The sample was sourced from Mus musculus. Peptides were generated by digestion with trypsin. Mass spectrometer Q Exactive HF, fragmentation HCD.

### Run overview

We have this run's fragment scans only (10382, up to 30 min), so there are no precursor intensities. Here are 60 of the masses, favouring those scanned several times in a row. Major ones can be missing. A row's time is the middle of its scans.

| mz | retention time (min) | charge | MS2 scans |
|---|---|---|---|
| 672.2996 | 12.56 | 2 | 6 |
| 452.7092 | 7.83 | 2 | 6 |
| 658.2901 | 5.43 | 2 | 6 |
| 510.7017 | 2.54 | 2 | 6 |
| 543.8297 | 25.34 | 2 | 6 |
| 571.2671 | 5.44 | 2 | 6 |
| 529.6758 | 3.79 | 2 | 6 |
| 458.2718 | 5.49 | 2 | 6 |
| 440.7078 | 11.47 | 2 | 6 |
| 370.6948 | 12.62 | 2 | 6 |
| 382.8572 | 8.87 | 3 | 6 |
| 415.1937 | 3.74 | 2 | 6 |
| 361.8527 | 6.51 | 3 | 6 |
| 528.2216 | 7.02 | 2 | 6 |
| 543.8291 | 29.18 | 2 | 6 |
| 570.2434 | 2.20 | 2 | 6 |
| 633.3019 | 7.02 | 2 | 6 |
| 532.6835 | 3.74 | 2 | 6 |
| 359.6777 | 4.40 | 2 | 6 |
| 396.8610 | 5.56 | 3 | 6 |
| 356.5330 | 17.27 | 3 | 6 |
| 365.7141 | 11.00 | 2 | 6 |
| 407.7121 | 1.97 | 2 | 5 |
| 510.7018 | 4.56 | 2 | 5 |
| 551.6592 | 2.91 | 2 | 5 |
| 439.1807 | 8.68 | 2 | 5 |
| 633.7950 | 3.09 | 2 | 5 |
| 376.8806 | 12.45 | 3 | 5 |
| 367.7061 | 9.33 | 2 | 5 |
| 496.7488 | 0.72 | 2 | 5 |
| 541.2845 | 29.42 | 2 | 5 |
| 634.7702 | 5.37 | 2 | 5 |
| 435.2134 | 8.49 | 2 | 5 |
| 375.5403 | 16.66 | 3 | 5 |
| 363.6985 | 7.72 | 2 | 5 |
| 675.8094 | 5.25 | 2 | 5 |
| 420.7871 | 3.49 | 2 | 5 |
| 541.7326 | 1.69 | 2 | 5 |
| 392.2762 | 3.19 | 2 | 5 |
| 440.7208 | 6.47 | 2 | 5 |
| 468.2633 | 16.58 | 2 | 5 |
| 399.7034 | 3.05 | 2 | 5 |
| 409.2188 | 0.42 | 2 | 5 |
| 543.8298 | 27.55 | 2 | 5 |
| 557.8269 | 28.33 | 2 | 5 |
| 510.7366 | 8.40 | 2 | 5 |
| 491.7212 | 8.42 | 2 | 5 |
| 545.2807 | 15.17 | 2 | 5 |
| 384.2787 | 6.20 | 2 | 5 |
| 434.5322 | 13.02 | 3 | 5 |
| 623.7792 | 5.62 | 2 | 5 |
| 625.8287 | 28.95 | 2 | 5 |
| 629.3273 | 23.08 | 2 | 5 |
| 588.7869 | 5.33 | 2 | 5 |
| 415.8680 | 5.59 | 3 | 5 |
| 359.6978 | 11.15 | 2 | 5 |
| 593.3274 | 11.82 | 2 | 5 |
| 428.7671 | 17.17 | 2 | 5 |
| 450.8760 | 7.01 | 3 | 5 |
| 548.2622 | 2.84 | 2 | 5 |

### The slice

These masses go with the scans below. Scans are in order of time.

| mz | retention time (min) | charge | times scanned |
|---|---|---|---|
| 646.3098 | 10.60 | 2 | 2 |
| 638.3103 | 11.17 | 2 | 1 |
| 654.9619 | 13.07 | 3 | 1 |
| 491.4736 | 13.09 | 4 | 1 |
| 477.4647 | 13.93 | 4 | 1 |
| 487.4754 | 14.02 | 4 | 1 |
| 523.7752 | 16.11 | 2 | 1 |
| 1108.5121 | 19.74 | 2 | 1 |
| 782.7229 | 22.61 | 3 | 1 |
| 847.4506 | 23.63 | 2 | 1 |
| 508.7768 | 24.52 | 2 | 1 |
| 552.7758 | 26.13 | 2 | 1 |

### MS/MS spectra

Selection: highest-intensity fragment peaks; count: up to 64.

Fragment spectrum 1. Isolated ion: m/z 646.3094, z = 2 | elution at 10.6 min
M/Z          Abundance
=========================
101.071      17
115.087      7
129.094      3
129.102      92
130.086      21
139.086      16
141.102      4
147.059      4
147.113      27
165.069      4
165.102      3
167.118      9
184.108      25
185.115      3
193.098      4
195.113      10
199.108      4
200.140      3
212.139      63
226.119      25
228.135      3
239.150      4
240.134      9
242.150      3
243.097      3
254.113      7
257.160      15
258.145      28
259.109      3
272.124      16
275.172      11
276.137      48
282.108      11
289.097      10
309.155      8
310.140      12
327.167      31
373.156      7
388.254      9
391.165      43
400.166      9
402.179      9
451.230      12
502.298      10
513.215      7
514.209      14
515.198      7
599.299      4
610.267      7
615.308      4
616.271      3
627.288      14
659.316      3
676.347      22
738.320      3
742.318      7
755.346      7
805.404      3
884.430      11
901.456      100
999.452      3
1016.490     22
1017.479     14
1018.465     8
Peak labels:
147.113 y1
275.172 y2
388.254 y3
502.298 y4
676.347 y5
901.456 y7
451.230 y7²⁺
1016.490 y8
276.137 b2
391.165 b3
616.271 b5
129.102 y1-H2O
130.086 y1-NH3
257.160 y2-H2O
258.145 y2-NH3
659.316 y5-NH3
884.430 y7-NH3
212.139 b2-CH4SO
259.109 b2-NH3
327.167 b3-CH4SO
373.156 b3-H2O
200.140 internal-NL-CO
226.119 internal-PQ
228.135 internal-NL
242.150 internal-LQ
289.097 internal-C(+71.04)N
400.166 internal-PQC(+71.04)
402.179 internal-C(+71.04)NL
514.209 internal-PQC(+71.04)N
627.288 internal-PQC(+71.04)NL
755.346 internal-PQC(+71.04)NLQ
101.071 imm(Q)
Putative peptide: M(+15.99)KDPQC(+71.04)NLQK
Assignment confidence: 90%
Other possibilities: none close

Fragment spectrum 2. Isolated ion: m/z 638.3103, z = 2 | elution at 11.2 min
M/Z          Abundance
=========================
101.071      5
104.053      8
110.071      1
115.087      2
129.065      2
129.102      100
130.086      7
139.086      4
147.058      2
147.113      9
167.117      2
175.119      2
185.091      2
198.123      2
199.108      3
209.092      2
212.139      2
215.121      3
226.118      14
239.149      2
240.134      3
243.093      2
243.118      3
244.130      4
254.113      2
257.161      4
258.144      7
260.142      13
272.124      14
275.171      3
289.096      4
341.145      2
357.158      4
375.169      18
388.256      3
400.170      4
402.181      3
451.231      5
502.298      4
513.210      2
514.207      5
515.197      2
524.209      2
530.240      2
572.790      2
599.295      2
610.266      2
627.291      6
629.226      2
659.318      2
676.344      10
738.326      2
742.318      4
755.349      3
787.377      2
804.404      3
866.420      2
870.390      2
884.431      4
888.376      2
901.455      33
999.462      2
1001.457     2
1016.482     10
Compared with scan 1, the neutral mass is about 16.00 Da lighter. Shared peaks include scan 1's y1, y2, y3, y4, y5, y7, y7²⁺ and y8. Shifted by that mass: scan 1's b2 to 260.142, b3 to 375.169.
Peak labels:
147.113 y1
275.171 y2
388.256 y3
502.298 y4
676.344 y5
804.404 y6
901.455 y7
451.231 y7²⁺
1016.482 y8
572.790 y9²⁺
260.142 b2
375.169 b3
888.376 b7
1001.457 b8
129.102 y1-H2O
130.086 y1-NH3
257.161 y2-H2O
258.144 y2-NH3
659.318 y5-NH3
787.377 y6-NH3
884.431 y7-NH3
999.462 y8-NH3
243.118 b2-NH3
357.158 b3-H2O
198.123 internal-PQ-CO
226.118 internal-PQ
244.130 internal-KD
289.096 internal-C(+71.04)N
341.145 internal-DPQ
402.181 internal-C(+71.04)NL
514.207 internal-PQC(+71.04)N
530.240 internal-QC(+71.04)NL
627.291 internal-PQC(+71.04)NL
755.349 internal-PQC(+71.04)NLQ
101.071 imm(Q)
104.053 imm(M)
Putative peptide: MKDPQC(+71.04)NLQK
Assignment confidence: 90%
Other possibilities: none close

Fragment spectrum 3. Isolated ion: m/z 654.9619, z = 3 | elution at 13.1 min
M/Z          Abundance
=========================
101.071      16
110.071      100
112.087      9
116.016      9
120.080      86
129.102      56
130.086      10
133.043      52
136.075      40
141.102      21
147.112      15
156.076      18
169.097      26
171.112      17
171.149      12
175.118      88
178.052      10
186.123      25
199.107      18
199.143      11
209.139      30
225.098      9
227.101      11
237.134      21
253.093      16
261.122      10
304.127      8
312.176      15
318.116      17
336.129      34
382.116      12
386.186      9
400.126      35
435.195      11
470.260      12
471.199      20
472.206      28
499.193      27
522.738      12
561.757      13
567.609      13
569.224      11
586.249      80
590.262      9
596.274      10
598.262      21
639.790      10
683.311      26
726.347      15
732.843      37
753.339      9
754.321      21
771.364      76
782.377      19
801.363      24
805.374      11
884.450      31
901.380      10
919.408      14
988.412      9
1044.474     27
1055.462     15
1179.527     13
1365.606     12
Peak labels:
175.118 y1
312.176 y2
472.206 y3
586.249 y4
771.364 y5
386.186 y5²⁺
884.450 y6
1044.474 y7
522.738 y7²⁺
596.274 y8²⁺
639.790 y9²⁺
1365.606 y10
683.311 y10²⁺
732.843 y11²⁺
782.377 y12²⁺
567.609 y13³⁺
400.126 b3
499.193 b4
598.262 b5
569.224 y4-NH3
336.129 b3-CH4SO
382.116 b3-H2O
435.195 b4-CH4SO
754.321 b7-H2O
901.380 b8-H2O
471.199 a4
171.149 internal-VV-CO
199.143 internal-VV
209.139 internal-HV-CO
225.098 internal-DH-CO
237.134 internal-HV
253.093 internal-DH
110.071 imm(H)
112.087 imm(R-NH3)
120.080 imm(F)
133.043 imm(C(cam))
Putative peptide: M(+15.99)DHVVSSFC(+57.02)IK(+57.02)NC(+57.02)HR
Assignment confidence: 90%
Other possibilities: none close

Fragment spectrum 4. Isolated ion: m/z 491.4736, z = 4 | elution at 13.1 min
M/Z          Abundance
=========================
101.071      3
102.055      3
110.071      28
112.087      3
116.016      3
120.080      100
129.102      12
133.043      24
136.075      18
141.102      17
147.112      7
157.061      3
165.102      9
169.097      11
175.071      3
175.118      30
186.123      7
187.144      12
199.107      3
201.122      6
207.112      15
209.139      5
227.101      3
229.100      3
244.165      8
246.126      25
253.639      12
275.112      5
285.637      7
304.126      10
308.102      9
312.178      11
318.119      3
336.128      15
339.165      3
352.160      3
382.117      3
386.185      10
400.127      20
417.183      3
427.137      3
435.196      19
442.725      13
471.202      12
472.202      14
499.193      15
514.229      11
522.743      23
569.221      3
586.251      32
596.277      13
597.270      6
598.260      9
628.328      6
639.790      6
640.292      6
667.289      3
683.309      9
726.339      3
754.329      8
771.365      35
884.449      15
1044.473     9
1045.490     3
The same neutral mass as scan 3, in a different charge state and at about the same time. Shared peaks include scan 3's y5, y5²⁺, y6, y7, y7²⁺, y8²⁺, y9²⁺ and y10²⁺.
Peak labels:
175.118 y1
312.178 y2
472.202 y3
586.251 y4
771.365 y5
386.185 y5²⁺
884.449 y6
442.725 y6²⁺
1044.473 y7
522.743 y7²⁺
596.277 y8²⁺
639.790 y9²⁺
683.309 y10²⁺
400.127 b3
499.193 b4
598.260 b5
569.221 y4-NH3
514.229 y7-NH3²⁺
336.128 b3-CH4SO
382.117 b3-H2O
435.196 b4-CH4SO
667.289 b6-H2O
754.329 b7-H2O
471.202 a4
157.061 internal-SS-H2O
175.071 internal-SS
352.160 internal-DHV
110.071 imm(H)
112.087 imm(R-NH3)
120.080 imm(F)
133.043 imm(C(cam))
640.292 y9²⁺ 13C
Putative peptide: M(+15.99)DHVVSSFC(+57.02)IK(+57.02)NC(+57.02)HR
Assignment confidence: 90%
Other possibilities: none close

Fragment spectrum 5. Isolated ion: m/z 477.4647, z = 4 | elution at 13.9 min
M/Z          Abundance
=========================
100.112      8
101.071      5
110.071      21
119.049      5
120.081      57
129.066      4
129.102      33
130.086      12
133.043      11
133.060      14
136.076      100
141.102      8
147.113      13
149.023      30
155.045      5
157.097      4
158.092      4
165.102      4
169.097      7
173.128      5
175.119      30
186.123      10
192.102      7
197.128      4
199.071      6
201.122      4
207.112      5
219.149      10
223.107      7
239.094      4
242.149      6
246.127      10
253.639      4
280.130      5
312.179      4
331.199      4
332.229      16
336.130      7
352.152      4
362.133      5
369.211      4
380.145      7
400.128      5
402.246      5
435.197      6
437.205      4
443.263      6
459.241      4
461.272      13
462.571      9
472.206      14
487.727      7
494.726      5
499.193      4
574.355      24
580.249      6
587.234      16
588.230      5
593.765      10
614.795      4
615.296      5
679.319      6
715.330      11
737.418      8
Compared with scan 3, this peptide measures about 56.03 Da lighter. Shared peaks include scan 3's b3, b4, y1, y2 and y3. Moved by the same mass, divided by the ion's charge: scan 3's y5 to 715.330, y7²⁺ to 494.726.
Peak labels:
175.119 y1
312.179 y2
472.206 y3
587.234 y4
715.330 y5
494.726 y7²⁺
400.128 b3
499.193 b4
158.092 y1-NH3
199.071 b2-CH4SO
336.130 b3-CH4SO
435.197 b4-CH4SO
580.249 b5-H2O
110.071 imm(H)
120.081 imm(F)
133.043 imm(C(cam))
Putative peptide: M(+15.99)DHVVSSFC(+57.02)IKN(+0.98)C(+57.02)HR
Assignment confidence: 95%
Other possibilities: none close

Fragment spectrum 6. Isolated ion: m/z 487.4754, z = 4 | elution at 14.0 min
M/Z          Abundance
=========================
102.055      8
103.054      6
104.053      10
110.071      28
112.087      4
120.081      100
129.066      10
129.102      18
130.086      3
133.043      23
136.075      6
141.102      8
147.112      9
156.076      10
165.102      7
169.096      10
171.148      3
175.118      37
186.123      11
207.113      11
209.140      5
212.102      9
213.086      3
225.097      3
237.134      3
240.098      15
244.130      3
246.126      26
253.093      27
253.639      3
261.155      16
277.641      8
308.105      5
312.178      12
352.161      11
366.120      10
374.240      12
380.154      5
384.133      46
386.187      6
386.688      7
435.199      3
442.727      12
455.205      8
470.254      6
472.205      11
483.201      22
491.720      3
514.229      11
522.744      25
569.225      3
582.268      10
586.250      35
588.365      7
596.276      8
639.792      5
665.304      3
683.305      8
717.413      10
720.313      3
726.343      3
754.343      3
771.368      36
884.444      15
Relative to scan 3, this peptide measures about 15.99 Da lighter. Recurring here: that scan's y4, y5, y5²⁺, y6, y7²⁺, y8²⁺, y9²⁺ and y10²⁺. Shifted by that mass: that scan's b3 to 384.133, b4 to 483.201, b5 to 582.268.
Peak labels:
175.118 y1
312.178 y2
472.205 y3
586.250 y4
771.368 y5
386.187 y5²⁺
884.444 y6
442.727 y6²⁺
522.744 y7²⁺
596.276 y8²⁺
639.792 y9²⁺
683.305 y10²⁺
384.133 b3
483.201 b4
582.268 b5
569.225 y4-NH3
754.343 y5-NH3
514.229 y7-NH3²⁺
366.120 b3-H2O
455.205 a4
209.140 internal-HV-CO
225.097 internal-DH-CO
237.134 internal-HV
253.093 internal-DH
308.105 internal-FC(+57.02)
352.161 internal-DHV
104.053 imm(M)
110.071 imm(H)
112.087 imm(R-NH3)
120.081 imm(F)
133.043 imm(C(cam))
Putative peptide: MDHVVSSFC(+57.02)IK(+57.02)NC(+57.02)HR
Assignment confidence: 90%
Other possibilities: none close

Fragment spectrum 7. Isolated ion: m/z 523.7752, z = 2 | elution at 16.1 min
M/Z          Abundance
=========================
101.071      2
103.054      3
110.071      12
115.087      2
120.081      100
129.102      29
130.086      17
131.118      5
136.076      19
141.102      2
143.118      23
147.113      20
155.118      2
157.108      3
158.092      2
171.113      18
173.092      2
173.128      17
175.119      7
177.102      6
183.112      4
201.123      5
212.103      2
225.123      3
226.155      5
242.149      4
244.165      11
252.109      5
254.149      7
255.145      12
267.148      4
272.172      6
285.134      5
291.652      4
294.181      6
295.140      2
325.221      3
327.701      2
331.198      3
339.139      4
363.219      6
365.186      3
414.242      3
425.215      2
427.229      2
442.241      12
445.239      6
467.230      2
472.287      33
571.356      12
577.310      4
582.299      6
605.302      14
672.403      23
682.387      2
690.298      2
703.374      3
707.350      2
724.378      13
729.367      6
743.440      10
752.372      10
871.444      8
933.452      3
Peak labels:
147.113 y1
244.165 y2
331.198 y3
445.239 y4
582.299 y5
291.652 y5²⁺
729.367 y6
365.186 y6²⁺
933.452 y8
467.230 y8²⁺
171.113 b2
129.102 y1-H2O
130.086 y1-NH3
226.155 y2-H2O
427.229 y4-H2O
143.118 a2
252.109 internal-HN
285.134 internal-FH
339.139 internal-HNS
110.071 imm(H)
120.081 imm(F)
Putative peptide: LGFFHNSPK
Assignment confidence: 99%
Other possibilities: none close

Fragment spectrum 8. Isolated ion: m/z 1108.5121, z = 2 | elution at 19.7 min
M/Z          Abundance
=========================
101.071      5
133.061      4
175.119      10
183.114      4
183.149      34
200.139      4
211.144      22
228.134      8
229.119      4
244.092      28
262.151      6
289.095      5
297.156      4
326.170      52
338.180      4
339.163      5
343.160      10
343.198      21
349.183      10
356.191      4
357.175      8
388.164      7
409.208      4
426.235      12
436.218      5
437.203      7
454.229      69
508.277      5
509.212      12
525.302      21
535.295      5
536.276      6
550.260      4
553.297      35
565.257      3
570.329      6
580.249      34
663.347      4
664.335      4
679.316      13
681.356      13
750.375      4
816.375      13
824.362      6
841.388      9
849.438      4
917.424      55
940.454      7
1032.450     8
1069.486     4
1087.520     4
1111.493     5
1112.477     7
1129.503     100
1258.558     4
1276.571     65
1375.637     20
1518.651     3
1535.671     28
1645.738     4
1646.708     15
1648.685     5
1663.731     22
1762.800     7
Peak labels:
175.119 y1
262.151 y2
349.183 y3
509.212 y4
580.249 y5
679.316 y6
816.375 y7
917.424 y8
1032.450 y9
1129.503 y10
565.257 y10²⁺
1276.571 y11
1375.637 y12
1535.671 y13
1663.731 y14
1762.800 y15
211.144 b2
326.170 b3
454.229 b4
553.297 b5
681.356 b6
841.388 b7
940.454 b8
1087.520 b9
1111.493 y10-H2O
1112.477 y10-NH3
1258.558 y11-H2O
1518.651 y13-NH3
1646.708 y14-NH3
436.218 b4-H2O
437.203 b4-NH3
536.276 b5-NH3
663.347 b6-H2O
664.335 b6-NH3
824.362 b7-NH3
183.149 a2
426.235 a4
525.302 a5
200.139 internal-QV-CO
228.134 internal-QV
229.119 internal-LD
244.092 internal-DQ
289.095 internal-QC(+57.02)
338.180 internal-THV
343.160 internal-DQV
356.191 internal-QVQ
357.175 internal-LDQ
388.164 internal-VQC(+57.02)
550.260 internal-PDTHV
101.071 imm(Q)
Putative peptide: PLDQVQC(+57.02)VFPDTHVAC(+57.02)SSR
Assignment confidence: 99%
Other possibilities: none close

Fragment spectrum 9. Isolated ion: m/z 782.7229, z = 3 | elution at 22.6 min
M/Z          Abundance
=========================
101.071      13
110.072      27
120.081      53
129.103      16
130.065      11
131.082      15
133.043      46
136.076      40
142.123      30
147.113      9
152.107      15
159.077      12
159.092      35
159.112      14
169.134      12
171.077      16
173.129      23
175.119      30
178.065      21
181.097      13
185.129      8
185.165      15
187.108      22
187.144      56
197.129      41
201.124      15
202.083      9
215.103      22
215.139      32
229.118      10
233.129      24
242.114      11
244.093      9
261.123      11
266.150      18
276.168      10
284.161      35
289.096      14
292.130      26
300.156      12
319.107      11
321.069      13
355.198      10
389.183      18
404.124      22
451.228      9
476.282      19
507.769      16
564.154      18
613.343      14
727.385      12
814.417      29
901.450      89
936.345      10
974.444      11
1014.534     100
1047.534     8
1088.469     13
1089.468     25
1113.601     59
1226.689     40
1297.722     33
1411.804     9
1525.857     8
Peak labels:
175.119 y1
276.168 y2
476.282 y4
613.343 y5
727.385 y6
814.417 y7
901.450 y8
451.228 y8²⁺
1014.534 y9
507.769 y9²⁺
1113.601 y10
1226.689 y11
1297.722 y12
215.139 b2
197.129 b2-H2O
284.161 b3-H2O
355.198 b4-H2O
187.144 a2
131.082 internal-SA-CO
159.077 internal-SA
173.129 internal-LS-CO
185.129 internal-LA
201.124 internal-LS
202.083 internal-SN
229.118 internal-DL
244.093 internal-QD
289.096 internal-C(+57.02)Q
300.156 internal-DLA
319.107 internal-SAC(+57.02)
321.069 internal-C(+57.02)C(+57.02)
404.124 internal-C(+57.02)QD
564.154 internal-C(+57.02)C(+57.02)QD
101.071 imm(Q)
110.072 imm(H)
133.043 imm(C(cam))
Putative peptide: LTSAC(+57.02)C(+57.02)QDLALVLSSNHSLTR
Assignment confidence: 99%
Other possibilities: none close

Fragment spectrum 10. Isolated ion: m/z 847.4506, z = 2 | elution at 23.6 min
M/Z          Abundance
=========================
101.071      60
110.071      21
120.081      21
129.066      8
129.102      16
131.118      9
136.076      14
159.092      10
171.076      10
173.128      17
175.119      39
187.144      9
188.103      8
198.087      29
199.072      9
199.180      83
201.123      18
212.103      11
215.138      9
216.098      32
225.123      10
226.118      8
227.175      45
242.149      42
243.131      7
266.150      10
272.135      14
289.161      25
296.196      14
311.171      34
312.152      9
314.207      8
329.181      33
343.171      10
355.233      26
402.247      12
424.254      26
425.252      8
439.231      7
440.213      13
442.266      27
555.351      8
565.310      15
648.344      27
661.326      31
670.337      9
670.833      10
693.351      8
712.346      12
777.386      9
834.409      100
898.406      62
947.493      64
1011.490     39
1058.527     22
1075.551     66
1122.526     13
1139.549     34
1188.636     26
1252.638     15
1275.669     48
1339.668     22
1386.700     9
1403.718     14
Peak labels:
175.119 y1
289.161 y2
402.247 y3
565.310 y4
712.346 y5
898.406 y7
1011.490 y8
1139.549 y9
1252.638 y10
1339.668 y11
670.337 y11²⁺
227.175 b2
355.233 b3
442.266 b4
555.351 b5
272.135 y2-NH3
648.344 y5-CH4SO
777.386 y6-CH4SO
834.409 y7-CH4SO
947.493 y8-CH4SO
1075.551 y9-CH4SO
1122.526 y9-NH3
1188.636 y10-CH4SO
1275.669 y11-CH4SO
661.326 y11-H2O²⁺
1403.718 y12-CH4SO
424.254 b4-H2O
199.180 a2
311.171 internal-LQS-H2O
329.181 internal-LQS
101.071 imm(Q)
136.076 imm(Y)
670.833 y11²⁺ 13C
Putative peptide: LLQSLQLGEM(+15.99)YLNR
Assignment confidence: 99%
Other possibilities: none close

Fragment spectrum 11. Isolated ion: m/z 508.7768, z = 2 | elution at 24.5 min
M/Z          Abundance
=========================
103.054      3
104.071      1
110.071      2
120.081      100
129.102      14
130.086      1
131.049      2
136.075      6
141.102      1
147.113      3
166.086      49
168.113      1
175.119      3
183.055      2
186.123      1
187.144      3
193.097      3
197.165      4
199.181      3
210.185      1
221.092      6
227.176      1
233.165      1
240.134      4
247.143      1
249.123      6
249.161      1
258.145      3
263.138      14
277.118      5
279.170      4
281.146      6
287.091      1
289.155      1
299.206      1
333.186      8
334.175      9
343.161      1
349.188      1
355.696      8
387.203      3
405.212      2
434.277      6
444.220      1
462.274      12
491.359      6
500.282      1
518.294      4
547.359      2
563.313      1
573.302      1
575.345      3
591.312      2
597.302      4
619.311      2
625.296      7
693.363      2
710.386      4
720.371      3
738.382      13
Peak labels:
166.086 y1
279.170 y2
277.118 b2
405.212 b3
625.296 b5
738.382 b6
387.203 b3-H2O
444.220 b4-H2O
720.371 b6-H2O
249.123 a2
597.302 a5
710.386 a6
186.123 internal-KG
193.097 internal-GY-CO
199.181 internal-LI-CO
221.092 internal-GY
227.176 internal-LI
240.134 internal-EK-H2O
258.145 internal-EK
334.175 internal-GYL
349.188 internal-KGY
120.081 imm(F)
136.075 imm(Y)
Putative peptide: FEKGYLIF
Assignment confidence: 95%
Other possibilities: none close

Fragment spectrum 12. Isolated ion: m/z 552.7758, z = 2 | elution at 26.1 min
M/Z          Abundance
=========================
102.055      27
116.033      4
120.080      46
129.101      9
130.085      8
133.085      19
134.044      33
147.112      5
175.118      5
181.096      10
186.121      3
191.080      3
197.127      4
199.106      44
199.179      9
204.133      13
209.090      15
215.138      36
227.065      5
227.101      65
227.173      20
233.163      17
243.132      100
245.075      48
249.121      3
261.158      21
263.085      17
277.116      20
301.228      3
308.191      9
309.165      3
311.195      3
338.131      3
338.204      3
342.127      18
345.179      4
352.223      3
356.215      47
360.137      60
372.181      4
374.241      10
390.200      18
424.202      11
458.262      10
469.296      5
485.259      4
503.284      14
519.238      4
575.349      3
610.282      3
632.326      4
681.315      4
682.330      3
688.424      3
Peak labels:
134.044 y1
263.085 y2
360.137 y3
243.132 b2
356.215 b3
469.296 b4
116.033 y1-H2O
245.075 y2-H2O
342.127 y3-H2O
338.204 b3-H2O
215.138 a2
199.106 internal-EP-CO
199.179 internal-LL-CO
209.090 internal-EP-H2O
227.101 internal-EP
227.173 internal-LL
233.163 internal-LF-CO
249.121 internal-FE-CO
261.158 internal-LF
277.116 internal-FE
374.241 internal-LLF
390.200 internal-LFE
503.284 internal-ELLF
102.055 imm(E)
120.080 imm(F)
Putative peptide: LELLFEPED
Assignment confidence: 99%
Other possibilities: none close

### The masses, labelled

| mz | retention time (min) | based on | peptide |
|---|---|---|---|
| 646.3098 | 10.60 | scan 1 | M(+15.99)KDPQC(+71.04)NLQK |
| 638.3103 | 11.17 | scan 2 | MKDPQC(+71.04)NLQK |
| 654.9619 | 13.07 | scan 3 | M(+15.99)DHVVSSFC(+57.02)IK(+57.02)NC(+57.02)HR |
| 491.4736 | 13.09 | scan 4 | M(+15.99)DHVVSSFC(+57.02)IK(+57.02)NC(+57.02)HR |
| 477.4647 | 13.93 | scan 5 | M(+15.99)DHVVSSFC(+57.02)IKN(+0.98)C(+57.02)HR |
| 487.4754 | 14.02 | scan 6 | MDHVVSSFC(+57.02)IK(+57.02)NC(+57.02)HR |
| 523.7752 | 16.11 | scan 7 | LGFFHNSPK |
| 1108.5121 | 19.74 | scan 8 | PLDQVQC(+57.02)VFPDTHVAC(+57.02)SSR |
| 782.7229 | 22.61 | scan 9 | LTSAC(+57.02)C(+57.02)QDLALVLSSNHSLTR |
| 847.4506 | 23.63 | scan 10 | LLQSLQLGEM(+15.99)YLNR |
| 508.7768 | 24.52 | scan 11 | FEKGYLIF |
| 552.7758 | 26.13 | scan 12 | LELLFEPED |